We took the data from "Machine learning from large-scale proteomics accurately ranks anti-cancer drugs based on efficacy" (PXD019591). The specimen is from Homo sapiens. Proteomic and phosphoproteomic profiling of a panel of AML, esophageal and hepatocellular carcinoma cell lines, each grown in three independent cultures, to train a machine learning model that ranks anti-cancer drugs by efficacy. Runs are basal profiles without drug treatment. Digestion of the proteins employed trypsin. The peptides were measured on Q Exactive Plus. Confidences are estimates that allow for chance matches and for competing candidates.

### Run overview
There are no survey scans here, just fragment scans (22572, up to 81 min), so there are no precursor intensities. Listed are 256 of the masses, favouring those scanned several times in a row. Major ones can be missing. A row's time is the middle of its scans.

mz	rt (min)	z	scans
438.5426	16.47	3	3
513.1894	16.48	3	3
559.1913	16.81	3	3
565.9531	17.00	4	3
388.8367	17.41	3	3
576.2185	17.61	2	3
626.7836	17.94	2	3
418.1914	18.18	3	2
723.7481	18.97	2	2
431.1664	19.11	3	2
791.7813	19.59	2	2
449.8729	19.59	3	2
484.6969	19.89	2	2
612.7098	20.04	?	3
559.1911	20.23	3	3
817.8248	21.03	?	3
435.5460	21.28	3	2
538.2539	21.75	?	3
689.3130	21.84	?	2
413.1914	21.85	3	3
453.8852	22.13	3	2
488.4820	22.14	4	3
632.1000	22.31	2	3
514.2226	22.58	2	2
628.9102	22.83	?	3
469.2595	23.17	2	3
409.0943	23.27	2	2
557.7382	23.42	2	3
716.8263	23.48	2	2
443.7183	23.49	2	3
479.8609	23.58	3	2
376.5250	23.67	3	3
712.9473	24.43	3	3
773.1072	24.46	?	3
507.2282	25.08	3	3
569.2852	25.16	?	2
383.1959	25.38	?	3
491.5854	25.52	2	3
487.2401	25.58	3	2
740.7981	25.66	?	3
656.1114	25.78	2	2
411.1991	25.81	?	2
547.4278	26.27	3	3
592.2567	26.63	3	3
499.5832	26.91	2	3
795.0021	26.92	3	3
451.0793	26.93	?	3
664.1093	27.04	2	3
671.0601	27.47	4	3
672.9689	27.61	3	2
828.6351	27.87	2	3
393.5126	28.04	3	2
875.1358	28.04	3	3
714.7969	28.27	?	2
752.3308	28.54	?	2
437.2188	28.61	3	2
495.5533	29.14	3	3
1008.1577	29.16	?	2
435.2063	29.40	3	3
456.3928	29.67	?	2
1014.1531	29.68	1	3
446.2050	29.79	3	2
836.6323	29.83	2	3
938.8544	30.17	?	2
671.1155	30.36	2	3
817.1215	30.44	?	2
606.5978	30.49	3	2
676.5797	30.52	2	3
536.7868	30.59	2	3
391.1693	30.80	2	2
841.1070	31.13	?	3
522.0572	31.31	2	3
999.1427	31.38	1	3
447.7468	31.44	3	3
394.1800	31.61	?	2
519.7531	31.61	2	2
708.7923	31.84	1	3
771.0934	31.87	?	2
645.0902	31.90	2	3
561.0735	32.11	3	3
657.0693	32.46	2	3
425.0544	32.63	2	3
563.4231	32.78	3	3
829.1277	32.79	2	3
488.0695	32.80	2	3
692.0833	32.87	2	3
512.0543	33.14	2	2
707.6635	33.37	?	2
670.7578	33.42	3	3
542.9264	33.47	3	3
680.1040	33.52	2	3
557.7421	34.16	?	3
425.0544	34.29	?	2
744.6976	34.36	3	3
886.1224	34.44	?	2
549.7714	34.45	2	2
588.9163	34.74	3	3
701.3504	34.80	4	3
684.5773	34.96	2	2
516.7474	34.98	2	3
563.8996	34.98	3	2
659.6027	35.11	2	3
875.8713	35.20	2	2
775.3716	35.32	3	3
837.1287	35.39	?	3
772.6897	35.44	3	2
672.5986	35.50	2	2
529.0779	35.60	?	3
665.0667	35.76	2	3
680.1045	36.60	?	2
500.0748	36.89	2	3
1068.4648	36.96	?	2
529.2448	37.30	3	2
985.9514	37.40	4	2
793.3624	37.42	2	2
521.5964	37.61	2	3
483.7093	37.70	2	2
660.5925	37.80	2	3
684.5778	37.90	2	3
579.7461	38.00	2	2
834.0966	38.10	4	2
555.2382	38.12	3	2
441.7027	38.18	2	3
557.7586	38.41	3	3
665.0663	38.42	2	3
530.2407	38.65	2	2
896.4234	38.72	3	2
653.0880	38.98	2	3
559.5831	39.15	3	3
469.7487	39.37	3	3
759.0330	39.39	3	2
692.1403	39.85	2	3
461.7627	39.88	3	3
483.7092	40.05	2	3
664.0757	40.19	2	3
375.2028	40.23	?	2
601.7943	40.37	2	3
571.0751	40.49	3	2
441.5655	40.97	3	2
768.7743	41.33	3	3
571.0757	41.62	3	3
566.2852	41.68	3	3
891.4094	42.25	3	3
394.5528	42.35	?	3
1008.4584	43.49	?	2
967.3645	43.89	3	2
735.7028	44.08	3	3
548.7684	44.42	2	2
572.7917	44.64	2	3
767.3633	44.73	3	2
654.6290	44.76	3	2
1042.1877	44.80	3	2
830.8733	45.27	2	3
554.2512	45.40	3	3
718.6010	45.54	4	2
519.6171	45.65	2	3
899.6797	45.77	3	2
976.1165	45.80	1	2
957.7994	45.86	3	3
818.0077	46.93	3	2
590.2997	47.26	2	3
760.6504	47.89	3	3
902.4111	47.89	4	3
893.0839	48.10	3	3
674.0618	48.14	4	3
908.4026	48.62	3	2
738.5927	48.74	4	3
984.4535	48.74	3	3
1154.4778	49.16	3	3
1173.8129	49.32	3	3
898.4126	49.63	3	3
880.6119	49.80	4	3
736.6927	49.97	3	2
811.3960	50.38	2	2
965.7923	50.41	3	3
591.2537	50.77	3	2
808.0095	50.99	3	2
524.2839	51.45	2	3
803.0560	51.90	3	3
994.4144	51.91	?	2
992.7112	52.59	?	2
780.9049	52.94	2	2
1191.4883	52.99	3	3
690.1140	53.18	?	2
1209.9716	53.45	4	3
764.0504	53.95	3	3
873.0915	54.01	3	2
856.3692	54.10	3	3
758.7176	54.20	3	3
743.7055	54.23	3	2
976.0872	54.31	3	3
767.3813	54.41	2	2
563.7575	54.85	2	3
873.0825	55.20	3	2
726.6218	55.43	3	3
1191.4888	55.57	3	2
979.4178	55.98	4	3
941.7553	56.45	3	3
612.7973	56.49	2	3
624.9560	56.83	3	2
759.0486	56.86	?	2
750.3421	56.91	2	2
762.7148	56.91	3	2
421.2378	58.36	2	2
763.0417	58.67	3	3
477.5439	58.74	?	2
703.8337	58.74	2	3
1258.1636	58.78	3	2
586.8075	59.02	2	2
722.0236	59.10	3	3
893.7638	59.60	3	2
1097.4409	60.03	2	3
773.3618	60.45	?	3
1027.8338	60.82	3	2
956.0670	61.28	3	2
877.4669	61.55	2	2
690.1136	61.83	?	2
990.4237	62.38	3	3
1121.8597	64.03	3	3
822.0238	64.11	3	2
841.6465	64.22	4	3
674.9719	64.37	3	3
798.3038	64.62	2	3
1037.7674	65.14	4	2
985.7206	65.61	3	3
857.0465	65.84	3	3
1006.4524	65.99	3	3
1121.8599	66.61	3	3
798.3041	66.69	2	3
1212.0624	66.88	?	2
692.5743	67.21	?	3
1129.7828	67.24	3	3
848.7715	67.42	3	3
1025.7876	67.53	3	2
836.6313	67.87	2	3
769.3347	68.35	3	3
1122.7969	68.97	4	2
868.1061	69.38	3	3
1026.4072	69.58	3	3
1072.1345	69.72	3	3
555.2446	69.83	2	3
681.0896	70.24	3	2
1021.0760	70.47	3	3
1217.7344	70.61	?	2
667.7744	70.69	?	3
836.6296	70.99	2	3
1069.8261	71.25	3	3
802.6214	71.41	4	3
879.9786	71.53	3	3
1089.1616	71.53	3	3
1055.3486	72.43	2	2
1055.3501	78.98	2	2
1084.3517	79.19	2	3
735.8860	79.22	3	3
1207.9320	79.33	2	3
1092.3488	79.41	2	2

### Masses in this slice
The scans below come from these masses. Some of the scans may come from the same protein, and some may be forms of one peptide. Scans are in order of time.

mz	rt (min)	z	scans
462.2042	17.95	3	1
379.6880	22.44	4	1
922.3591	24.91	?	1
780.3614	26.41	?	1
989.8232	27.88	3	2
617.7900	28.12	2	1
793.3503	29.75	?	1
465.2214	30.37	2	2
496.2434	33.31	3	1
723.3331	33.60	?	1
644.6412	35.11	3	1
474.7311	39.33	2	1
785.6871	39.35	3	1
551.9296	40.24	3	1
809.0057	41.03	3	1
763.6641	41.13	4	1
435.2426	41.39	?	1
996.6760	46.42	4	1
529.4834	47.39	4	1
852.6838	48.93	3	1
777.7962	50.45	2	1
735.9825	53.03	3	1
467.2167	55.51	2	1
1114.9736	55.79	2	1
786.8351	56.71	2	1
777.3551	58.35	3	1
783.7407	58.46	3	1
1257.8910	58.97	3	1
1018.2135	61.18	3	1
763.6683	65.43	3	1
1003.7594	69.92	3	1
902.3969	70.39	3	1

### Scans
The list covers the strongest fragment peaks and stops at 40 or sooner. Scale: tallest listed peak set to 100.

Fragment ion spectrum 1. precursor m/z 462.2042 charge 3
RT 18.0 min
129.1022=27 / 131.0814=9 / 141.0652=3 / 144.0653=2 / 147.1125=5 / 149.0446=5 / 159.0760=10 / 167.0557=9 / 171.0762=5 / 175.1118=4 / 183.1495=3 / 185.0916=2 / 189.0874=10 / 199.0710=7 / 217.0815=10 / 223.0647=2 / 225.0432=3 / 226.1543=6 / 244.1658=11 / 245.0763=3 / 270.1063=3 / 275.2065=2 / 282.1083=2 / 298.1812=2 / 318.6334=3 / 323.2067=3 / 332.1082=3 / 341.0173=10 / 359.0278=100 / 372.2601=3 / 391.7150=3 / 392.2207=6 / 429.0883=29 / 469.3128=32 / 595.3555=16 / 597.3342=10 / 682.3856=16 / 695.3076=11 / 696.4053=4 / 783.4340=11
Fragment annotation: y(1)-H2O (129.1022), a(2) (131.0814), b(2)-H2O (141.0652), y(1) (147.1125), b(2) (159.0760), b(3)-H2O (270.1063), y(2) (275.2065), y(6)-H3PO4^2+ (298.1812), internal PPK (323.2067), internal SED (332.1082), y(3) (372.2601), y(8)-H3PO4^2+ (392.2207), y(4) (469.3128), y(6)-H3PO4 (595.3555), y(7)-H3PO4 (682.3856), y(8)-H3PO4 (783.4340)
Peptide matches:
- ASEDTTSGS[+79.9663]PPKK (0.98)

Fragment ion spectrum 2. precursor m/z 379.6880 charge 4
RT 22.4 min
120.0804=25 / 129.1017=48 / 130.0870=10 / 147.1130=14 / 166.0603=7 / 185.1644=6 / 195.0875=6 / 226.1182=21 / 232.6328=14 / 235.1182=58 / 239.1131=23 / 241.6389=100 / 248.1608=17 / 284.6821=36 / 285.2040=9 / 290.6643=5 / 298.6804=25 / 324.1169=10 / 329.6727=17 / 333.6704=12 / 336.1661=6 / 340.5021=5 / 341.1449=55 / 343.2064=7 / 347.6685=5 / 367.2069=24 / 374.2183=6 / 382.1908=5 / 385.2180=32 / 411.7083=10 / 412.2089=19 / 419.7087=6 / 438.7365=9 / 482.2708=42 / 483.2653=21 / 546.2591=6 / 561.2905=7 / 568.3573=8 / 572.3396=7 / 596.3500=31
Fragment annotation: y(1)-H2O (129.1017), y(1)-NH3 (130.0870), y(1) (147.1130), internal PQ (226.1182), y(4)-H2O^2+ (232.6328), internal PH (235.1182), internal HT (239.1131), y(4)^2+ (241.6389), y(2) (248.1608), b(2) (285.2040), b(5)-H3PO4^2+ (298.6804), internal PHT (336.1661), internal PQD (341.1449), b(5)^2+ (347.6685), y(3)-H2O (367.2069), y(3) (385.2180), y(7)^2+ (411.7083), y(4) (482.2708), b(4)-H3PO4 (483.2653), b(5)-H3PO4 (596.3500)
Peptide matches:
- RKS[+79.9663]ELPQDPHTK (0.99)

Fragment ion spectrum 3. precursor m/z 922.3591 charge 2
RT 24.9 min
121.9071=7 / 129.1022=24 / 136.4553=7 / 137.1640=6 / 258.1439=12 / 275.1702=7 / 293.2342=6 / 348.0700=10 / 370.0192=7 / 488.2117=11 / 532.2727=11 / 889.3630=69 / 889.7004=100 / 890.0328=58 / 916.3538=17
Fragment annotation: no assignments
Peptide matches: no reliable match

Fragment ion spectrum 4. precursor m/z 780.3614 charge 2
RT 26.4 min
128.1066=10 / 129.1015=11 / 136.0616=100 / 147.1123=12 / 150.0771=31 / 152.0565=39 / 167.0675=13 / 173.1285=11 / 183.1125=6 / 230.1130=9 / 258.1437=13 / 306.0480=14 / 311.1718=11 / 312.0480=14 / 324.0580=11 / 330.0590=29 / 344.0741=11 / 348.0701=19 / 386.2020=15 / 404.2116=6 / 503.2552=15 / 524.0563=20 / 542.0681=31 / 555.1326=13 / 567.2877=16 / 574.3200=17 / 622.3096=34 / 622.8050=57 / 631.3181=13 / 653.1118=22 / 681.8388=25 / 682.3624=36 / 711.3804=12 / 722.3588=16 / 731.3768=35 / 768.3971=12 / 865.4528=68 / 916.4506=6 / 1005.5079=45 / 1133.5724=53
Fragment annotation: y(1)-H2O (129.1015), y(1) (147.1123), a(2) (173.1285), b(2)-H2O (183.1125), internal TQ (230.1130), y(2)-H2O (258.1437), b(3)-H2O (311.1718), b(4) (386.2020), y(3) (404.2116), y(10)-H3PO4^2+ (503.2552), y(12)-H3PO4^2+ (567.2877), y(5) (574.3200), y(13)-H3PO4^2+ (631.3181), y(14)-H3PO4^2+ (681.8388), y(6) (711.3804), precursor-H3PO4^2+ (731.3768), y(7) (768.3971), y(8) (865.4528), y(10)-H3PO4 (1005.5079), y(12)-H3PO4 (1133.5724)
Peptide matches:
- VTQGAAS[+79.9663]PGHGIQEK (0.99)

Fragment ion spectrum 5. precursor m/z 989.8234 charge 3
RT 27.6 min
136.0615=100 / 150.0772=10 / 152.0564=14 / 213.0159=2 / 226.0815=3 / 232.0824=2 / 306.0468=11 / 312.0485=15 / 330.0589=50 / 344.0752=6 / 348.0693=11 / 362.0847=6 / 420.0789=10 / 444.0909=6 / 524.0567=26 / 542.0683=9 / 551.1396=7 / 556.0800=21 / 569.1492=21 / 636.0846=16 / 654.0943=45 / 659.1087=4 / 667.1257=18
Fragment annotation: no assignments
Peptide matches: no peptide assigned

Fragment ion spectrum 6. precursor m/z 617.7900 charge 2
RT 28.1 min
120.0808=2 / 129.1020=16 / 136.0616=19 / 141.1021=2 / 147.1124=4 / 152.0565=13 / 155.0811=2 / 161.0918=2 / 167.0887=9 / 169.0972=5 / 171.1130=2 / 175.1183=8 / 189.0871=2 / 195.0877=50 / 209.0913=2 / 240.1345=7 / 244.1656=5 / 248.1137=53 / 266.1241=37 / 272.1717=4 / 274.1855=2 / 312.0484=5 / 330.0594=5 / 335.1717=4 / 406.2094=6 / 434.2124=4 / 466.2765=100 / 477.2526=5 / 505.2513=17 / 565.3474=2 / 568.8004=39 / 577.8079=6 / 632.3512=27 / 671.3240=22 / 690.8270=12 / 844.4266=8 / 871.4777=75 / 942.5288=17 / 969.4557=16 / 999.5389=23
Fragment annotation: internal AP-CO (141.1021), internal AP (169.0972), y(1) (175.1183), b(2) (195.0877), internal APA (240.1345), b(3)-H2O (248.1137), b(3) (266.1241), y(2) (272.1717), b(5) (434.2124), y(4) (466.2765), a(6) (477.2526), b(6) (505.2513), precursor-H3PO4^2+ (568.8004), y(6)-H3PO4 (632.3512), b(8)-H3PO4 (671.3240), y(9)-H3PO4 (871.4777), y(9) (969.4557), y(11)-H3PO4 (999.5389)
Peptide matches:
- HGAPAAPS[+79.9663]PPPR (0.99)

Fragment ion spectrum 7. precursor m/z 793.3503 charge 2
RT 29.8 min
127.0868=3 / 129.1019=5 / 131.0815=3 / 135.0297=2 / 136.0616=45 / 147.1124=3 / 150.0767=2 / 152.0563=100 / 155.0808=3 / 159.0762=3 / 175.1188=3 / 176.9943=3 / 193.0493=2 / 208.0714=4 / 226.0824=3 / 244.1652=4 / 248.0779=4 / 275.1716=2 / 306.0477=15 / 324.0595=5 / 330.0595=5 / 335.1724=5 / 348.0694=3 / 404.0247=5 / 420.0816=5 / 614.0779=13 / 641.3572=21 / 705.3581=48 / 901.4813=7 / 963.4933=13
Fragment annotation: y(1)-H2O (129.1019), a(2) (131.0815), y(1) (147.1124), b(2) (159.0762), y(2) (275.1716), y(6)-CH4SO (641.3572), y(6) (705.3581), y(8) (901.4813)
Peptide matches:
- SAQGSSS[+79.9663]PVPSM[+15.9949]VQK (0.60)
- SAQGSS[+79.9663]SPVPSM[+15.9949]VQK (0.20)
- SAQGS[+79.9663]SSPVPSM[+15.9949]VQK (0.10)
Too few site-determining ions to place the modification firmly.

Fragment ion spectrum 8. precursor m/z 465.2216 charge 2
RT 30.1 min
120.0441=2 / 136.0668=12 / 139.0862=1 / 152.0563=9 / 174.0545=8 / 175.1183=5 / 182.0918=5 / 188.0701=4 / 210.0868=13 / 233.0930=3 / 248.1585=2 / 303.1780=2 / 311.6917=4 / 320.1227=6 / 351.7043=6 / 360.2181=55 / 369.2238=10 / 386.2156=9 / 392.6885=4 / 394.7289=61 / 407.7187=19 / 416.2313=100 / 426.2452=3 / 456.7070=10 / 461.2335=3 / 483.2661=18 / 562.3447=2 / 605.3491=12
Fragment annotation: y(1) (175.1183), y(3) (386.2156), precursor-H3PO4^2+ (416.2313), precursor-NH3^2+ (456.7070), y(4) (483.2661)
Peptide matches:
- T[+79.9663]KHPPNR (0.40)

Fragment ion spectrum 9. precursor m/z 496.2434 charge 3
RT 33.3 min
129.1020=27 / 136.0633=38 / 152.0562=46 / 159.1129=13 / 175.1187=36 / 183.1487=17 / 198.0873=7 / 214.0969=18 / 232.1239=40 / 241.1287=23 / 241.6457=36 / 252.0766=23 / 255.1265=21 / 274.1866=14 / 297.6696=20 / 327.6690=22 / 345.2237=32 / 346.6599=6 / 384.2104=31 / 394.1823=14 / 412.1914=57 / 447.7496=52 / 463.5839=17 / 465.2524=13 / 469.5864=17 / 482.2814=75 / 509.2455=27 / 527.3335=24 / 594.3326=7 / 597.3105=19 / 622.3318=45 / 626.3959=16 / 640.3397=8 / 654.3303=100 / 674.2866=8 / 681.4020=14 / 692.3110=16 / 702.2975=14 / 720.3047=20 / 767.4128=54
Fragment annotation: y(1) (175.1187), y(4)^2+ (241.6457), b(5)-H3PO4^2+ (255.1265), y(2) (274.1866), y(6)^2+ (327.6690), y(3) (345.2237), y(7)^2+ (384.2104), b(4)-H3PO4 (412.1914), precursor-H3PO4^3+ (463.5839), y(4)-NH3 (465.2524), y(4) (482.2814), b(5)-H3PO4 (509.2455), y(5) (597.3105), b(6)-H3PO4 (622.3318), y(6) (654.3303), a(6) (692.3110), b(6)-H2O (702.2975), b(6) (720.3047), y(7) (767.4128)
Peptide matches:
- ERGS[+79.9663]PLLGDHAVR (0.99)

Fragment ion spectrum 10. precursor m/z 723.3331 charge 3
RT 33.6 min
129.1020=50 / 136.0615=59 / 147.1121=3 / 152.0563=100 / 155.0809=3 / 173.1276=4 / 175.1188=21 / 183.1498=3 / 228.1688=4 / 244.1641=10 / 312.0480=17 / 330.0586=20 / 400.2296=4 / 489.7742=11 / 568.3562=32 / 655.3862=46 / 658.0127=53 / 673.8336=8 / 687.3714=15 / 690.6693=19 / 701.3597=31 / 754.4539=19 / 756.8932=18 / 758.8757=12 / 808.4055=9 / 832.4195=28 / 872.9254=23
Fragment annotation: y(1) (175.1188), b(2) (228.1688), y(9)^2+ (489.7742), y(5) (568.3562), y(6) (655.3862), precursor-H3PO4^3+ (690.6693), y(7) (754.4539)
Peptide matches:
- KVEVDGS[+79.9663]LS[+79.9663]DSHVSPPAKR (0.70)
- KVEVDGSLS[+79.9663]DS[+79.9663]HVSPPAKR (0.10)
- KVEVDGS[+79.9663]LSDS[+79.9663]HVSPPAKR (0.10)
Too few site-determining ions to place the modification firmly.

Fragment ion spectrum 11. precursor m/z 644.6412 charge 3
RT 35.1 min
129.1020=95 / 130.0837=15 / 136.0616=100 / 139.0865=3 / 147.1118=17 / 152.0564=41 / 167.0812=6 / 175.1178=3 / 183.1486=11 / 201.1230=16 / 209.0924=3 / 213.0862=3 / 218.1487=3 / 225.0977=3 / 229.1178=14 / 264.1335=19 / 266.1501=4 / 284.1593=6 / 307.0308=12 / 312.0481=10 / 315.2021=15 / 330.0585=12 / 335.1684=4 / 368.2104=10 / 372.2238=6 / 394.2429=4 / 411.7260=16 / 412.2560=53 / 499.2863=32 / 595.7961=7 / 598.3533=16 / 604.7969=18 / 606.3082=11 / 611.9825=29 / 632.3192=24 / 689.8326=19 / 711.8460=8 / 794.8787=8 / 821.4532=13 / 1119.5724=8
Fragment annotation: y(1)-H2O (129.1020), y(1)-NH3 (130.0837), y(1) (147.1118), y(2)-NH3 (201.1230), y(2) (218.1487), internal SH (225.0977), internal VE (229.1178), internal PPA (266.1501), internal VSP (284.1593), y(3) (315.2021), y(7)^2+ (368.2104), y(4)-H2O (394.2429), y(8)^2+ (411.7260), y(4) (412.2560), y(5) (499.2863), y(6) (598.3533), precursor-H3PO4^3+ (611.9825), y(13)-H3PO4^2+ (632.3192), y(14)-H3PO4^2+ (689.8326), b(14)-H3PO4^2+ (711.8460), y(11)-H3PO4 (1119.5724)
Peptide matches:
- KVEVDGSLS[+79.9663]DSHVSPPAK (0.75)
- KVEVDGS[+79.9663]LSDSHVSPPAK (0.20)
- KVEVDGSLSDS[+79.9663]HVSPPAK (0.05)
Too few site-determining ions to place the modification firmly.

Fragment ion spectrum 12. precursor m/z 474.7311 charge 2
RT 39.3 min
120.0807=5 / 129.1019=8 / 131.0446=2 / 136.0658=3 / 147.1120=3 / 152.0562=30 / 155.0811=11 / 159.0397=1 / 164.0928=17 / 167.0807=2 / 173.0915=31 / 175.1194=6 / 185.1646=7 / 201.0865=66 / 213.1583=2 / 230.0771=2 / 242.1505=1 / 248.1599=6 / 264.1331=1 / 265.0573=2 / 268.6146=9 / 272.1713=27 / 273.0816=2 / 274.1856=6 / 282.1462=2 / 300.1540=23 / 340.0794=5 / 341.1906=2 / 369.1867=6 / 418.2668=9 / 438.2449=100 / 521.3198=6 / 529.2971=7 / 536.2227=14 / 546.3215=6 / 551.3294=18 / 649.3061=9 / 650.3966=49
Fragment annotation: a(2) (173.0915), y(1) (175.1194), internal VL-CO (185.1646), b(2) (201.0865), internal VL (213.1583), internal PS[+79.9663] (265.0573), y(4)^2+ (268.6146), y(2) (272.1713), b(3)-H2O (282.1462), b(3) (300.1540), y(3)-H3PO4 (341.1906), y(4)-H3PO4 (438.2449), y(4) (536.2227), y(5)-H3PO4 (551.3294), y(5) (649.3061), y(6)-H3PO4 (650.3966)
Peptide matches:
- AEVLPS[+79.9663]PR (0.99)

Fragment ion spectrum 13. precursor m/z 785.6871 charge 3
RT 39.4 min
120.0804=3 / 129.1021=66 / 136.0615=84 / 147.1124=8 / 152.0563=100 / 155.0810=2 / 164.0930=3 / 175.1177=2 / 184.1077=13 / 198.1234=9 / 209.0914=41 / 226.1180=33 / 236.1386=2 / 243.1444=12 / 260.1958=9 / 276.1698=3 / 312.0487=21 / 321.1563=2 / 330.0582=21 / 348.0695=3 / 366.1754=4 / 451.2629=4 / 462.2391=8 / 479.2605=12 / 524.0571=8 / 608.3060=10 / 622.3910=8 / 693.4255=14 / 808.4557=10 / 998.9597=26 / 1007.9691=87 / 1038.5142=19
Fragment annotation: immonium F (120.0804), y(1)-H2O (129.1021), y(1) (147.1124), b(2)-NH3 (226.1180), b(2) (243.1444), y(2) (260.1958), internal PGPN (366.1754), y(8)^2+ (462.2391), internal PGPNI (479.2605), b(6) (608.3060), y(5) (622.3910), y(6) (693.4255), y(7) (808.4557), y(19)-H3PO4^2+ (1007.9691), y(9) (1038.5142)
Peptide matches:
- NKPGPNIES[+79.9663]GNEDDDASFKIK (0.90)

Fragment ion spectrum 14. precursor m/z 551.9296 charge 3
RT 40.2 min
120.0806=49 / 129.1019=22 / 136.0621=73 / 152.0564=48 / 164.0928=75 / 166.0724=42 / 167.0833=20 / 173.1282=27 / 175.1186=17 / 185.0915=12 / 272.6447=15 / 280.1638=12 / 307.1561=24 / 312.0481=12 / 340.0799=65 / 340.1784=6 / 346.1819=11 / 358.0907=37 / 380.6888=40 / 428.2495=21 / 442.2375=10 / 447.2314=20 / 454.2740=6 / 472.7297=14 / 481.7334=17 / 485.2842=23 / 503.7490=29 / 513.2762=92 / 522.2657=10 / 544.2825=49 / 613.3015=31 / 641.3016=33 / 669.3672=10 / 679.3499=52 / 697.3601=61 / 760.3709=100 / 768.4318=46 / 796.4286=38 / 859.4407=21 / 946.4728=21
Fragment annotation: immonium F (120.0806), y(1) (175.1186), internal SP (185.0915), y(5)^2+ (272.6447), y(6)-H3PO4^2+ (307.1561), b(7)-H2O^2+ (340.1784), y(3) (346.1819), y(7)-H3PO4^2+ (380.6888), b(4) (442.2375), y(4) (447.2314), a(5) (485.2842), b(5) (513.2762), y(10)-H3PO4^2+ (522.2657), y(5) (544.2825), y(6)-H3PO4 (613.3015), a(7) (669.3672), b(7)-H2O (679.3499), b(7) (697.3601), y(7)-H3PO4 (760.3709), a(8) (768.4318), b(8) (796.4286), y(8)-H3PO4 (859.4407), y(9)-H3PO4 (946.4728)
Peptide matches:
- RSPTAPSVFS[+79.9663]PTGNR (0.99)

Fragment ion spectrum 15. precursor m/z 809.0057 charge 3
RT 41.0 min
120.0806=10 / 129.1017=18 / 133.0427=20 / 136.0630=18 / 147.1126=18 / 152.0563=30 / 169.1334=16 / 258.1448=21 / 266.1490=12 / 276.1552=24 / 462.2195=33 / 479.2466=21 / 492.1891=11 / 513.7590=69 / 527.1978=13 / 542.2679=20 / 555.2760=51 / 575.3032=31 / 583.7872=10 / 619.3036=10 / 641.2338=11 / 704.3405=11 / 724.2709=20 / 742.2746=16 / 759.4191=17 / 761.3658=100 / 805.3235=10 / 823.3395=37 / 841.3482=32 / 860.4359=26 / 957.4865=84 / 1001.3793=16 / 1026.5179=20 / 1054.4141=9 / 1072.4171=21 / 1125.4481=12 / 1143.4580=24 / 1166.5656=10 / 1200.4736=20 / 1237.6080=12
Fragment annotation: y(1)-H2O (129.1017), immonium C(cam) (133.0427), y(1) (147.1126), y(2)-H2O (258.1448), y(2) (276.1552), y(4) (462.2195), y(9)^2+ (479.2466), b(8)-H2O^2+ (492.1891), y(10)-H3PO4^2+ (513.7590), y(5) (575.3032), b(5) (641.2338), y(6) (704.3405), b(6)-H2O (724.2709), b(6) (742.2746), y(7) (761.3658), b(7)-H2O (823.3395), b(7) (841.3482), y(8) (860.4359), y(9) (957.4865), b(8) (1001.3793), y(10)-H3PO4 (1026.5179), b(9)-H2O (1054.4141), b(9) (1072.4171), b(10)-H2O (1125.4481), b(10) (1143.4580), b(11) (1200.4736)
Peptide matches:
- EMEHNTVC[+57.0215]AAGTS[+79.9663]PVGEIGEEK (0.98)

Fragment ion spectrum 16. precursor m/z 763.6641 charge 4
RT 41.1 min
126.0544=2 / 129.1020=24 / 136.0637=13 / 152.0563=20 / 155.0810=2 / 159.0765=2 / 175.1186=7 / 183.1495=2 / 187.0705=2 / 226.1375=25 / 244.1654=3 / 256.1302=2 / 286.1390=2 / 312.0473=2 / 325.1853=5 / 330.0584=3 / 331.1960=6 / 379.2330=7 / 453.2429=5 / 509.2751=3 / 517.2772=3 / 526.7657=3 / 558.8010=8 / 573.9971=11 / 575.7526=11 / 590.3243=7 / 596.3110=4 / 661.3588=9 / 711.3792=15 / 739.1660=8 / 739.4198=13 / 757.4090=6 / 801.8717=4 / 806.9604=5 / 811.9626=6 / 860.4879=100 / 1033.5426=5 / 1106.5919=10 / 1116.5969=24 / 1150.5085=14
Fragment annotation: internal PG (155.0810), internal GT (159.0765), y(1) (175.1186), internal PGT (256.1302), b(3) (286.1390), internal PPLA (379.2330), y(12)^2+ (558.8010), y(18)^3+ (573.9971), y(6) (590.3243), b(6)-H2O (596.3110), y(7) (661.3588), b(7) (711.3792), precursor-H3PO4^4+ (739.1660), precursor-H3PO4^4+ 13C (739.4198), b(17)-H3PO4^2+ (806.9604), y(17)^2+ (811.9626), y(18)^2+ (860.4879), b(12)-H3PO4 (1106.5919), y(12) (1116.5969)
Peptide matches:
- TPSRTAPGALT[+79.9663]AKPPLAPKPGTTVASGVTAR (0.30)
- TPSRT[+79.9663]APGALTAKPPLAPKPGTTVASGVTAR (0.25)
- T[+79.9663]PSRTAPGALTAKPPLAPKPGTTVASGVTAR (0.25)
- TPS[+79.9663]RTAPGALTAKPPLAPKPGTTVASGVTAR (0.10)
Too few site-determining ions to place the modification firmly.

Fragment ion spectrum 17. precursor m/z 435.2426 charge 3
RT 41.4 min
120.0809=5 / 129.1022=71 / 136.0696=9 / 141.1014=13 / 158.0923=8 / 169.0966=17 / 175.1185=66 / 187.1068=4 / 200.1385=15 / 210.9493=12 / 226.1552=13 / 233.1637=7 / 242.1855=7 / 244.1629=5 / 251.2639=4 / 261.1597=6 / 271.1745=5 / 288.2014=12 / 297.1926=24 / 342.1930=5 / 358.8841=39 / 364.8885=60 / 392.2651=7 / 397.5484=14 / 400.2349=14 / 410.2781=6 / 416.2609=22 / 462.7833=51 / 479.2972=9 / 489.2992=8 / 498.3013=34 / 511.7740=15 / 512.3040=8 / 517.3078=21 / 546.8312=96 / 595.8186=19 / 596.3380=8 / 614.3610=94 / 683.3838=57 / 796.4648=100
Fragment annotation: internal PA-CO (141.1014), y(1)-NH3 (158.0923), internal PA (169.0966), y(1) (175.1185), internal AK (200.1385), internal KL (242.1855), y(2)-NH3 (271.1745), y(2) (288.2014), internal PAK (297.1926), y(6)-H3PO4^2+ (342.1930), b(4)-H2O (392.2651), y(10)^3+ (397.5484), b(4) (410.2781), y(3) (416.2609), y(8)-H3PO4^2+ (462.7833), y(9)-H3PO4^2+ (498.3013), y(8)^2+ (511.7740), y(4) (517.3078), y(10)-H3PO4^2+ (546.8312), y(10)^2+ (595.8186), y(5) (614.3610), y(6)-H3PO4 (683.3838), y(7)-H3PO4 (796.4648)
Peptide matches:
- IPAKLS[+79.9663]PTQLR (0.99)

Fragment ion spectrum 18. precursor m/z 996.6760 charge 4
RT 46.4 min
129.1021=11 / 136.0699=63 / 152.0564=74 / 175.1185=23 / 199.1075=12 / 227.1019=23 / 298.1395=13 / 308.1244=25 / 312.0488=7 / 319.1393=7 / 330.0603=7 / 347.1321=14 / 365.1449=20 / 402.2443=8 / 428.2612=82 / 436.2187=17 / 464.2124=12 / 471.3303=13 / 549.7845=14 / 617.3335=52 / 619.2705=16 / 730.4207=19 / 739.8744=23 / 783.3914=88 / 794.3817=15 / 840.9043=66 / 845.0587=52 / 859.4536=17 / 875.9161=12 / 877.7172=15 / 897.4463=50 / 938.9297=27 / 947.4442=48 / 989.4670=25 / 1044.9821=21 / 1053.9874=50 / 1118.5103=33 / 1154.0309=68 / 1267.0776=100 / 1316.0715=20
Fragment annotation: y(1) (175.1185), internal PE-CO (199.1075), internal PE (227.1019), internal PEA (298.1395), internal GSY (308.1244), b(4)-H2O (347.1321), b(4) (365.1449), y(4) (428.2612), a(5) (436.2187), b(5) (464.2124), y(11)^2+ (549.7845), y(15)^2+ (739.8744), y(16)^2+ (783.3914), y(17)^2+ (840.9043), y(25)^3+ (877.7172), y(18)^2+ (897.4463), y(20)-H3PO4^2+ (989.4670), y(21)-H3PO4^2+ (1053.9874), y(22)-H3PO4^2+ (1118.5103), y(23)-H3PO4^2+ (1154.0309), y(25)-H3PO4^2+ (1267.0776), y(25)^2+ (1316.0715)
Peptide matches:
- GGSYVFQSDEGPEPEAEES[+79.9663]DLDSGSVHSASGRPDGPVR (0.90)

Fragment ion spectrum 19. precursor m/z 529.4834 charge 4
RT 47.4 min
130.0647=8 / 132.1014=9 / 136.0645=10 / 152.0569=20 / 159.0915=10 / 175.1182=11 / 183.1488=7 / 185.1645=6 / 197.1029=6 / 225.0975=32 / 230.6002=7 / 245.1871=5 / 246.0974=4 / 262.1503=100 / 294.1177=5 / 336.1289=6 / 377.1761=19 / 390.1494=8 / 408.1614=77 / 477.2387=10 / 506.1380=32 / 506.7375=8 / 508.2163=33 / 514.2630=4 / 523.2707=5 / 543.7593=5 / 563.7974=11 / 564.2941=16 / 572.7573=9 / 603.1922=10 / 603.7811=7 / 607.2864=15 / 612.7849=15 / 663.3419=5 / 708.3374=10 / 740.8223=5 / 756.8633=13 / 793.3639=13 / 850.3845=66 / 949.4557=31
Fragment annotation: immonium W (159.0915), y(1) (175.1182), a(2) (197.1029), b(2) (225.0975), y(4)-NH3^2+ (246.0974), y(2) (262.1503), b(3)-H3PO4 (294.1177), y(3) (377.1761), b(4)-H3PO4 (408.1614), b(4) (506.1380), y(4) (508.2163), y(9)^2+ (543.7593), b(5) (603.1922), y(5) (607.2864), b(12)-H3PO4^2+ (612.7849), internal PLESHV (663.3419), y(12)^2+ (708.3374), y(13)^2+ (756.8633), y(6) (793.3639), y(7) (850.3845), y(8) (949.4557)
Peptide matches:
- HSS[+79.9663]NPPLESHVGWVMDSR (0.95)
- HS[+79.9663]SNPPLESHVGWVMDSR (0.05)
Too few site-determining ions to place the modification firmly.

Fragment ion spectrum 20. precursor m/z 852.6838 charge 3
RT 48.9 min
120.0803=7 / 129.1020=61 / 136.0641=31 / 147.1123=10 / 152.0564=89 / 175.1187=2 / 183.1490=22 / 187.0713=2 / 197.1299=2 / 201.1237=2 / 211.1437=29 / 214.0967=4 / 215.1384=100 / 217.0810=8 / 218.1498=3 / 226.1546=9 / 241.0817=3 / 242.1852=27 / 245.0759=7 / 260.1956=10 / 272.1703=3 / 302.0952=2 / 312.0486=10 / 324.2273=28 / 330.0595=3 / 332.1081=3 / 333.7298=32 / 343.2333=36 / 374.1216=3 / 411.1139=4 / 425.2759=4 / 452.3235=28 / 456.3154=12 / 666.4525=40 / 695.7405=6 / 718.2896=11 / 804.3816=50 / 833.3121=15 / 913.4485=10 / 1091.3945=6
Fragment annotation: y(2) (215.1384), internal DDA (302.0952), internal PIL (324.2273), internal DDT (332.1081), y(6)^2+ (333.7298), y(3) (343.2333), internal TPIL (425.2759), internal PILK (452.3235), y(4) (456.3154), y(6) (666.4525), b(12)-H3PO4^2+ (695.7405), b(6) (718.2896), b(7) (833.3121), b(9) (1091.3945)
Peptide matches:
- SKDEEEDEES[+79.9663]DDADDTPILKPV (0.65)
- SKDEEEDEESDDADDT[+79.9663]PILKPV (0.25)
Too few site-determining ions to place the modification firmly.

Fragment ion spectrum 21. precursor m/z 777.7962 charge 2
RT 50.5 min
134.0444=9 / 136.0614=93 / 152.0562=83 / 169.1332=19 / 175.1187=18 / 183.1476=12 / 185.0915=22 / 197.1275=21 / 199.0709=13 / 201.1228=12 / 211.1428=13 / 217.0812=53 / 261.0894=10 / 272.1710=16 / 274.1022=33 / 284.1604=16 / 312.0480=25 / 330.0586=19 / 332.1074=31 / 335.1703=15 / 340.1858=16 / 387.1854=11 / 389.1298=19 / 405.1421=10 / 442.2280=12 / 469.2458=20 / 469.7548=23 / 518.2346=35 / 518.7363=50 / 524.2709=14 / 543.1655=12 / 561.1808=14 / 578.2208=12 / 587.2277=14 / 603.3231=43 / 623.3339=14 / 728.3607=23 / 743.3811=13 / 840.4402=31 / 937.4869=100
Fragment annotation: y(1) (134.0444), a(2) (169.1332), b(2) (197.1275), y(2)-H3PO4 (217.0812), b(3) (284.1604), y(3)-H3PO4 (332.1074), y(4)-H3PO4 (389.1298), y(6)-H3PO4 (561.1808), b(6) (623.3339)
Peptide matches:
- VPSPLEGSEGDGDT[+79.9663]D (0.95)

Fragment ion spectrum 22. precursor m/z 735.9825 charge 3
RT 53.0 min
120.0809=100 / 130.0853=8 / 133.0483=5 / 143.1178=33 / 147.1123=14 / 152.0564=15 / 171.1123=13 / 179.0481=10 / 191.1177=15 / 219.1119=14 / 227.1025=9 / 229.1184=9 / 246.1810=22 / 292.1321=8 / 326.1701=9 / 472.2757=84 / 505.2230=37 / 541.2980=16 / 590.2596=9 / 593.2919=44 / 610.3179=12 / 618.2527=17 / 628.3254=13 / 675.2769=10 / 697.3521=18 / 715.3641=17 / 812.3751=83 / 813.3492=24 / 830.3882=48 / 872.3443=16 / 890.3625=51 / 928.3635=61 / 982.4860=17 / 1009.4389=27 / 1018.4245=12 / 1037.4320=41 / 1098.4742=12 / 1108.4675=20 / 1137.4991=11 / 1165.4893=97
Fragment annotation: immonium F (120.0809), y(1)-NH3 (130.0853), internal GI-CO (143.1178), y(1) (147.1123), internal GI (171.1123), a(2) (191.1177), b(2) (219.1119), internal PE (227.1025), internal ID (229.1184), y(2) (246.1810), internal PEV (326.1701), y(4) (472.2757), y(5)-H3PO4 (541.2980), a(5) (590.2596), b(5) (618.2527), y(6)-H3PO4 (628.3254), b(6) (675.2769), y(7)-H3PO4 (715.3641), y(8)-H3PO4 (830.3882), b(9)-H2O (872.3443), b(9) (890.3625), y(8) (928.3635), a(10) (1009.4389), b(10) (1037.4320), y(10) (1098.4742), b(11) (1108.4675), a(12) (1137.4991), b(12) (1165.4893)
Peptide matches:
- FAMMHGGTGFAGIDSSS[+79.9663]PEVK (0.95)

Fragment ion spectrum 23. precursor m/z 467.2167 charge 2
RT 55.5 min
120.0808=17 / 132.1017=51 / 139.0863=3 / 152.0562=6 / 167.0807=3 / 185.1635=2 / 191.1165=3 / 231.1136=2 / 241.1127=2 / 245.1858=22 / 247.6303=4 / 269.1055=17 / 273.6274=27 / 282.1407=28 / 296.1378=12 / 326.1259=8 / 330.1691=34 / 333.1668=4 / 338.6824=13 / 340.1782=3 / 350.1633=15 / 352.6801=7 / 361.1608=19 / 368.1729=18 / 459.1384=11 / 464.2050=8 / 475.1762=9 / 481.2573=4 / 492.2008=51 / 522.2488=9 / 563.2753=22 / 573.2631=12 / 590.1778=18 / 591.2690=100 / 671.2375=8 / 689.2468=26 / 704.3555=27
Fragment annotation: y(1) (132.1017), b(2)-H3PO4 (167.0807), internal MV (231.1136), internal HM-CO (241.1127), y(2) (245.1858), internal HM (269.1055), b(6)-H3PO4^2+ (296.1378), internal GHM (326.1259), b(7)-H3PO4^2+ (352.6801), b(4)-H3PO4 (361.1608), internal HMV (368.1729), b(4) (459.1384), internal HMVI (481.2573), b(5)-H3PO4 (492.2008), internal PGHMV (522.2488), b(5) (590.1778), b(6)-H3PO4 (591.2690), b(6)-H2O (671.2375), b(6) (689.2468), b(7)-H3PO4 (704.3555)
Peptide matches:
- S[+79.9663]PGHMVIL (0.99)

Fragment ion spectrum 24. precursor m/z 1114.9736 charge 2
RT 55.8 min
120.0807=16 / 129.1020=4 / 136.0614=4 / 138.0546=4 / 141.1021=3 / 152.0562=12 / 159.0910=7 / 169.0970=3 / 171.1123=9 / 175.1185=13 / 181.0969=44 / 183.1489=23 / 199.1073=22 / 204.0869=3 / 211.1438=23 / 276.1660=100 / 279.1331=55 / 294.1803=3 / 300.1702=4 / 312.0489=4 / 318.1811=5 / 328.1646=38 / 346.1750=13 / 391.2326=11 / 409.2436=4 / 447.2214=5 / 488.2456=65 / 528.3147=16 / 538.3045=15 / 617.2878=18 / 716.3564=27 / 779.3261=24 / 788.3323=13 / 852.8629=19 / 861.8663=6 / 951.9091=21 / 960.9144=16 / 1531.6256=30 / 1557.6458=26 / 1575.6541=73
Fragment annotation: immonium F (120.0807), internal PT-CO (171.1123), y(1) (175.1185), internal PT-H2O (181.0969), a(2) (183.1489), internal PT (199.1073), b(2) (211.1438), y(2) (276.1660), internal PTF-H2O (328.1646), internal PTF (346.1750), b(4)-H2O (391.2326), b(4) (409.2436), internal TFPT (447.2214), y(4) (488.2456), b(5)-H2O (538.3045), y(5) (617.2878), y(6) (716.3564), y(14)-H3PO4^2+ (788.3323), y(15)-H3PO4^2+ (861.8663), y(17)-H3PO4^2+ (960.9144), y(14)-H3PO4 (1575.6541)
Peptide matches:
- PLPTFPTSEC[+57.0215]TS[+79.9663]DVEPDTR (0.45)
- PLPTFPTSEC[+57.0215]T[+79.9663]SDVEPDTR (0.25)
- PLPTFPTS[+79.9663]EC[+57.0215]TSDVEPDTR (0.15)
- PLPTFPT[+79.9663]SEC[+57.0215]TSDVEPDTR (0.05)
Too few site-determining ions to place the modification firmly.

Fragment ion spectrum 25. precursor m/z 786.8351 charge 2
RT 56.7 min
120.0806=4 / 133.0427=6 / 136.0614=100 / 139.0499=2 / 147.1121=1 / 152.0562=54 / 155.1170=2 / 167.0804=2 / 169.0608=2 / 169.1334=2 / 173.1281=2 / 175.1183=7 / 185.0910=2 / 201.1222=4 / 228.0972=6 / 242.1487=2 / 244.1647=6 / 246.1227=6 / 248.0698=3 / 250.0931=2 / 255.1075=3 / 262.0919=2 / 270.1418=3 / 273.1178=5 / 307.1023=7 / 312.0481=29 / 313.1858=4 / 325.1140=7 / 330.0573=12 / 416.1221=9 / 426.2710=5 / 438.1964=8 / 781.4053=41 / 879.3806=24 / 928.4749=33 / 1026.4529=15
Fragment annotation: immonium F (120.0806), immonium C(cam) (133.0427), y(1) (147.1121), b(2)-H2O (169.0608), y(2) (244.1647), y(3)-H3PO4 (313.1858), b(4)-H2O (416.1221), y(4)-H3PO4 (426.2710), y(7)-H3PO4 (781.4053), y(7) (879.3806), y(8)-H3PO4 (928.4749), y(8) (1026.4529)
Peptide matches:
- EGSC[+57.0215]IFPEELS[+79.9663]PK (0.98)

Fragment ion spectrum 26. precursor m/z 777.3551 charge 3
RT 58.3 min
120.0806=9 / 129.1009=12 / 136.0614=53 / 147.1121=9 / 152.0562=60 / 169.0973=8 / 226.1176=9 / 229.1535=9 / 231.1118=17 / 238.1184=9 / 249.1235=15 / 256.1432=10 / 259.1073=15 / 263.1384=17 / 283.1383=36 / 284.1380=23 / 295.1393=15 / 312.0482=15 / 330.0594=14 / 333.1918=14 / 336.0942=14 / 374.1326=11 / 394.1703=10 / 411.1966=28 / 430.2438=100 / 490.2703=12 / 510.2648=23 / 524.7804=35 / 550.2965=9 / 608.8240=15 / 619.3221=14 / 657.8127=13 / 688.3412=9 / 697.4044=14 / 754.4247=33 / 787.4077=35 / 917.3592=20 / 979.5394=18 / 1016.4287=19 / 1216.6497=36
Fragment annotation: immonium F (120.0806), y(1)-H2O (129.1009), y(1) (147.1121), internal PA (169.0973), internal PQ (226.1176), a(2) (249.1235), internal PW-CO (256.1432), b(2)-H2O (259.1073), internal PGQ (283.1383), internal PW (284.1380), y(2) (333.1918), internal PAS[+79.9663] (336.0942), b(3)-H2O (374.1326), internal PGQQ (411.1966), y(3) (430.2438), y(9)^2+ (490.2703), internal PGQQV (510.2648), y(10)-H3PO4^2+ (524.7804), internal PQGPAV (550.2965), y(12)-H3PO4^2+ (608.8240), y(12)^2+ (657.8127), y(6) (697.4044), y(7) (754.4247), b(8) (917.3592), y(9) (979.5394), b(9) (1016.4287), y(12)-H3PO4 (1216.6497)
Peptide matches:
- EFDDPGQQVPAS[+79.9663]PQGPAVPWK (0.90)

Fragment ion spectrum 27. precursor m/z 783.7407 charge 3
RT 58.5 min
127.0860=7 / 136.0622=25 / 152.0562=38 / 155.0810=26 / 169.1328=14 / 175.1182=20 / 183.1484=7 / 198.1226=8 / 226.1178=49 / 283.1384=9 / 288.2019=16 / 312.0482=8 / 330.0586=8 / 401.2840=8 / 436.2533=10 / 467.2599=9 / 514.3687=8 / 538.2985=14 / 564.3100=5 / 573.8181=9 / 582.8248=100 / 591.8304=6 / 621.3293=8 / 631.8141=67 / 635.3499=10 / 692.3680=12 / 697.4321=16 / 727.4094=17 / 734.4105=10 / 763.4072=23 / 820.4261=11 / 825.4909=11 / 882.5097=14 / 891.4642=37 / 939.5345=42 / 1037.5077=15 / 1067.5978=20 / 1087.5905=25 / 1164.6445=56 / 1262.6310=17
Fragment annotation: internal PG-CO (127.0860), internal PG (155.0810), y(1) (175.1182), a(3) (198.1226), b(3) (226.1178), internal PGAG (283.1384), y(2) (288.2019), y(3) (401.2840), internal PQPI (436.2533), internal PIAGGA (467.2599), y(4) (514.3687), b(6) (564.3100), y(13)-H3PO4^2+ (582.8248), y(13)^2+ (631.8141), b(7) (635.3499), b(8) (692.3680), y(6)-H3PO4 (697.4321), b(10) (820.4261), y(8)-H3PO4 (825.4909), y(9)-H3PO4 (882.5097), b(11) (891.4642), y(10)-H3PO4 (939.5345), y(10) (1037.5077), y(12)-H3PO4 (1067.5978), b(13) (1087.5905), y(13)-H3PO4 (1164.6445), y(13) (1262.6310)
Peptide matches:
- GAPQPIAGGAAPVPGAGGGANS[+79.9663]LLLR (0.98)

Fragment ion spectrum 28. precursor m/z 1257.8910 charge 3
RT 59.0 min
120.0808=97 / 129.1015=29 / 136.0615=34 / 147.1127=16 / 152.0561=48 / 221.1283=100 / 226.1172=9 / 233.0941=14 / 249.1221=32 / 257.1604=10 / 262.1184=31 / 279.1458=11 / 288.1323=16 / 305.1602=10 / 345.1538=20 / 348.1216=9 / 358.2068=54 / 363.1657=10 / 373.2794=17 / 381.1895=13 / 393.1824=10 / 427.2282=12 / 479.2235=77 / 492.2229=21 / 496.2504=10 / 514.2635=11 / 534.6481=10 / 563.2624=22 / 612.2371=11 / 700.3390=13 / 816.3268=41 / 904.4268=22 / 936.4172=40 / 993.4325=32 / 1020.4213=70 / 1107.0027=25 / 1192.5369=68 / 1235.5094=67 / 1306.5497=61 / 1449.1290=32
Fragment annotation: immonium F (120.0808), y(1)-H2O (129.1015), y(1) (147.1127), a(2) (221.1283), b(2) (249.1221), internal QK (257.1604), internal FGG (262.1184), b(3)-H2O (288.1323), b(4)-H2O (345.1538), y(3) (358.2068), b(4) (363.1657), y(4)-H3PO4 (427.2282), b(5)-H2O (492.2229), y(5)-H3PO4 (514.2635), b(6)-H2O (563.2624), y(5) (612.2371), y(7) (816.3268), y(9) (1020.4213), y(11) (1235.5094), y(12) (1306.5497)
Peptide matches:
- TFGGFASSSFGEQKPTGTFSSGGGSVASQGFGFSS[+79.9663]PNK (0.85)

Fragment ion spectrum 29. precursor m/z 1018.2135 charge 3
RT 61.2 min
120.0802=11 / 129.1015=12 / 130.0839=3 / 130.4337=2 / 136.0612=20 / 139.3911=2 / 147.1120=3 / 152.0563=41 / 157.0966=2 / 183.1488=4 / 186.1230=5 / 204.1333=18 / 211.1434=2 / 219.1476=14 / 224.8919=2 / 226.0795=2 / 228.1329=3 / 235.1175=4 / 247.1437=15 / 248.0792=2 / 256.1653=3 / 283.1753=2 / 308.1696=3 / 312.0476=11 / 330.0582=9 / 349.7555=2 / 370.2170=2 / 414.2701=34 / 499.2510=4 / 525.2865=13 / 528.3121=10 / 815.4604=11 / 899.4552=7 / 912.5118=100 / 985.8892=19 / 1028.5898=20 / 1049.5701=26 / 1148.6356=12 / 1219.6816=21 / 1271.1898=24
Fragment annotation: immonium F (120.0802), y(1)-H2O (129.1015), y(1)-NH3 (130.0839), y(1) (147.1120), internal GV (157.0966), internal PL-CO (183.1488), y(2)-H2O (186.1230), y(2) (204.1333), internal PL (211.1434), a(2) (219.1476), internal NL (228.1329), internal HP (235.1175), b(2) (247.1437), internal GVV (256.1653), internal PGK (283.1753), internal AVH (308.1696), y(4) (414.2701), internal PSTVN (499.2510), y(10)^2+ (525.2865), y(5) (528.3121), y(8) (815.4604), b(8)-H3PO4 (899.4552), y(9) (912.5118), y(21)^2+ (1028.5898), y(10) (1049.5701), y(11) (1148.6356), y(12) (1219.6816), b(25)-H3PO4^2+ (1271.1898)
Peptide matches:
- VFIDQNLS[+79.9663]PGKGVVSLVAVHPSTVNPLGK (0.85)

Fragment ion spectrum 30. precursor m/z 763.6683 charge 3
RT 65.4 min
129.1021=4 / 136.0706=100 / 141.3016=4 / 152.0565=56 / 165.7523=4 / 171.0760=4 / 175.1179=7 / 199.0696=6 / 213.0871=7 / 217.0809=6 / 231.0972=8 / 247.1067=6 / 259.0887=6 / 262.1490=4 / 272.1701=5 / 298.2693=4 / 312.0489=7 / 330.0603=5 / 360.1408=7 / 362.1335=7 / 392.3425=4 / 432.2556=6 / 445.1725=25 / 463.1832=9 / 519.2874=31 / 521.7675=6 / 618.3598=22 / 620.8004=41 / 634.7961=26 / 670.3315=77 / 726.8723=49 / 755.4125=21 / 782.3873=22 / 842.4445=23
Fragment annotation: y(1) (175.1179), b(2)-H2O (199.0696), internal TE-H2O (213.0871), b(2) (217.0809), internal TE (231.0972), y(2) (262.1490), internal TEE (360.1408), b(3)-H2O (362.1335), y(4) (432.2556), b(4)-H2O (463.1832), y(5) (519.2874), y(10)^2+ (521.7675), y(6) (618.3598), y(12)-H3PO4^2+ (620.8004), y(13)-H3PO4^2+ (670.3315), y(14)-H3PO4^2+ (726.8723), y(7) (755.4125), y(8) (842.4445)
Peptide matches:
- ESYTEEIVS[+79.9663]EAESHVSGISR (0.99)

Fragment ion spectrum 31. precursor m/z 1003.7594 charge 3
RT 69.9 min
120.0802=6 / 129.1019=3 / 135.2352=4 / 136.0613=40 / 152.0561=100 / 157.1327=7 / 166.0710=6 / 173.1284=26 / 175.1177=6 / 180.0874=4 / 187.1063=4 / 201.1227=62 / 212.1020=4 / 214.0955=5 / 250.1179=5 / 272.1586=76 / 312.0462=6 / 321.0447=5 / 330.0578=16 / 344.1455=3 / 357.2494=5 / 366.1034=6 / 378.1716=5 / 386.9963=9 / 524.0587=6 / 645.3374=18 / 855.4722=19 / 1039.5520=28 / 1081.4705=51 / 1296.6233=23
Fragment annotation: immonium F (120.0802), a(2) (173.1284), y(1) (175.1177), b(2) (201.1227), internal PN (212.1020), b(3) (272.1586), internal PST[+79.9663] (366.1034), y(5) (645.3374), y(7) (855.4722), y(9) (1039.5520), y(19)-H3PO4^2+ (1081.4705), y(11) (1296.6233)
Peptide matches:
- SLAIPST[+79.9663]PPNS[+79.9663]PSHS[+79.9663]PC[+57.0215]PSPLPFEPR (0.35)
- SLAIPS[+79.9663]TPPNS[+79.9663]PSHS[+79.9663]PC[+57.0215]PSPLPFEPR (0.25)
- SLAIPST[+79.9663]PPNSPS[+79.9663]HS[+79.9663]PC[+57.0215]PSPLPFEPR (0.10)
- SLAIPST[+79.9663]PPNS[+79.9663]PS[+79.9663]HSPC[+57.0215]PSPLPFEPR (0.05)
Too few site-determining ions to place the modification firmly.

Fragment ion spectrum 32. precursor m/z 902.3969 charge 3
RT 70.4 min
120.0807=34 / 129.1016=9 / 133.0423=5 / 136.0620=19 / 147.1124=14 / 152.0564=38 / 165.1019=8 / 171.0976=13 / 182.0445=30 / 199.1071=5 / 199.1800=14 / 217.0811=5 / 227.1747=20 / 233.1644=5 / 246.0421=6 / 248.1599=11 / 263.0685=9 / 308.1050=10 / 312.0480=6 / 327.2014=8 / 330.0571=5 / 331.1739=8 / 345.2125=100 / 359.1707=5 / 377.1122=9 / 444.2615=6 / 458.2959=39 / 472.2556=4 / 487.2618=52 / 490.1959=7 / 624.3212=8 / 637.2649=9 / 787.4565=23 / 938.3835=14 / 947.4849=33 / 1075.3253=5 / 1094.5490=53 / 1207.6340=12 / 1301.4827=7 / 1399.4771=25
Fragment annotation: immonium F (120.0807), y(1)-H2O (129.1016), immonium C(cam) (133.0423), y(1) (147.1124), internal PT (199.1071), a(2) (199.1800), internal TD (217.0811), b(2) (227.1747), y(2) (248.1599), internal FC[+57.0215] (308.1050), y(3)-H2O (327.2014), y(3) (345.2125), internal C[+57.0215]SE (377.1122), y(4) (458.2959), internal C[+57.0215]SEI (490.1959), y(7) (787.4565), y(8) (947.4849), y(9) (1094.5490), y(10) (1207.6340), b(12) (1399.4771)
Peptide matches:
- IIVTDS[+79.9663]DDDDDDVIFC[+57.0215]SEILPTK (0.50)
- IIVT[+79.9663]DSDDDDDDVIFC[+57.0215]SEILPTK (0.40)
Too few site-determining ions to place the modification firmly.

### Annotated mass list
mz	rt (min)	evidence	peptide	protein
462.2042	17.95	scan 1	ASEDTTSGS[+79.9663]PPKK	API5
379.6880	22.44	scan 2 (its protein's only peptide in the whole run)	RKS[+79.9663]ELPQDPHTK	PPP2R5C (rests on one peptide)
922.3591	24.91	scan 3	unknown	-
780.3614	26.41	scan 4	VTQGAAS[+79.9663]PGHGIQEK	SP110
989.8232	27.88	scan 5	unknown	-
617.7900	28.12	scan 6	HGAPAAPS[+79.9663]PPPR	TBC1D10B
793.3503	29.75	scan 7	SAQGSSS[+79.9663]PVPSM[+15.9949]VQK (site uncertain)	NUP214
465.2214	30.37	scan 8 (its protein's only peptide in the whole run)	T[+79.9663]KHPPNR (only a guess)	PHF20, if the peptide is right (rests on one peptide)
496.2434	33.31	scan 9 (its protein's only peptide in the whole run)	ERGS[+79.9663]PLLGDHAVR	FAM117A (rests on one peptide)
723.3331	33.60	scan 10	KVEVDGS[+79.9663]LS[+79.9663]DSHVSPPAKR (site uncertain)	ATAD2B
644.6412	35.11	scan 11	KVEVDGSLS[+79.9663]DSHVSPPAK (site uncertain)	ATAD2B
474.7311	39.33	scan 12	AEVLPS[+79.9663]PR	TOP2A
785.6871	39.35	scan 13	NKPGPNIES[+79.9663]GNEDDDASFKIK	EIF5B
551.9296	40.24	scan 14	RSPTAPSVFS[+79.9663]PTGNR	NELFA
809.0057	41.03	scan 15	EMEHNTVC[+57.0215]AAGTS[+79.9663]PVGEIGEEK	SON
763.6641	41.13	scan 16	TPSRTAPGALT[+79.9663]AKPPLAPKPGTTVASGVTAR (site uncertain)	TBC1D10B
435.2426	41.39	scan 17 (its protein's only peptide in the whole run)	IPAKLS[+79.9663]PTQLR	TIMELESS (rests on one peptide)
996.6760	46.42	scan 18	GGSYVFQSDEGPEPEAEES[+79.9663]DLDSGSVHSASGRPDGPVR	CHD3
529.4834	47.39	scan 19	HSS[+79.9663]NPPLESHVGWVMDSR (site uncertain)	LARP1
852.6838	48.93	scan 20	SKDEEEDEES[+79.9663]DDADDTPILKPV (site uncertain)	KAT6A
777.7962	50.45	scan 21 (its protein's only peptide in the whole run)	VPSPLEGSEGDGDT[+79.9663]D	PUS1 (rests on one peptide)
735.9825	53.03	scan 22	FAMMHGGTGFAGIDSSS[+79.9663]PEVK	PCBP1
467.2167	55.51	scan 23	S[+79.9663]PGHMVIL	SLTM
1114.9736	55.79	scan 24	PLPTFPTSEC[+57.0215]TS[+79.9663]DVEPDTR (site uncertain)	DDX54
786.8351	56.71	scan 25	EGSC[+57.0215]IFPEELS[+79.9663]PK	PALB2
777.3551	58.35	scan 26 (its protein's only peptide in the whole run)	EFDDPGQQVPAS[+79.9663]PQGPAVPWK	ZNF397 (rests on one peptide)
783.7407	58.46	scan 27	GAPQPIAGGAAPVPGAGGGANS[+79.9663]LLLR	PHLPP1
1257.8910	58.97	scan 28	TFGGFASSSFGEQKPTGTFSSGGGSVASQGFGFSS[+79.9663]PNK	NUP214
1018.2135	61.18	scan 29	VFIDQNLS[+79.9663]PGKGVVSLVAVHPSTVNPLGK	TFDP1
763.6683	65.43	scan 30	ESYTEEIVS[+79.9663]EAESHVSGISR	DNTTIP2
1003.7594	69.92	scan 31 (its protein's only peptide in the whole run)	SLAIPST[+79.9663]PPNS[+79.9663]PSHS[+79.9663]PC[+57.0215]PSPLPFEPR (only a guess)	TRAK2, if the peptide is right (rests on one peptide)
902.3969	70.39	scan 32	IIVTDS[+79.9663]DDDDDDVIFC[+57.0215]SEILPTK (site uncertain)	ZBTB33

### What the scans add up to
- Scans 6 and 16: 2 peptides of TBC1 domain family member 10B (TBC1D10B, Q4KMP7). These scans cover residues 15-26 and 156-186 of its 808 residues.
- Scans 7 and 28: 2 peptides of Nuclear pore complex protein Nup214 (NUP214, P35658). These scans cover residues 651-665 and 1929-1966 of its 2090 residues.
- Scans 10 and 11: 2 peptides of ATPase family AAA domain-containing protein 2B (ATAD2B, Q9ULI0). These scans cover residues 73-91 of its 1458 residues.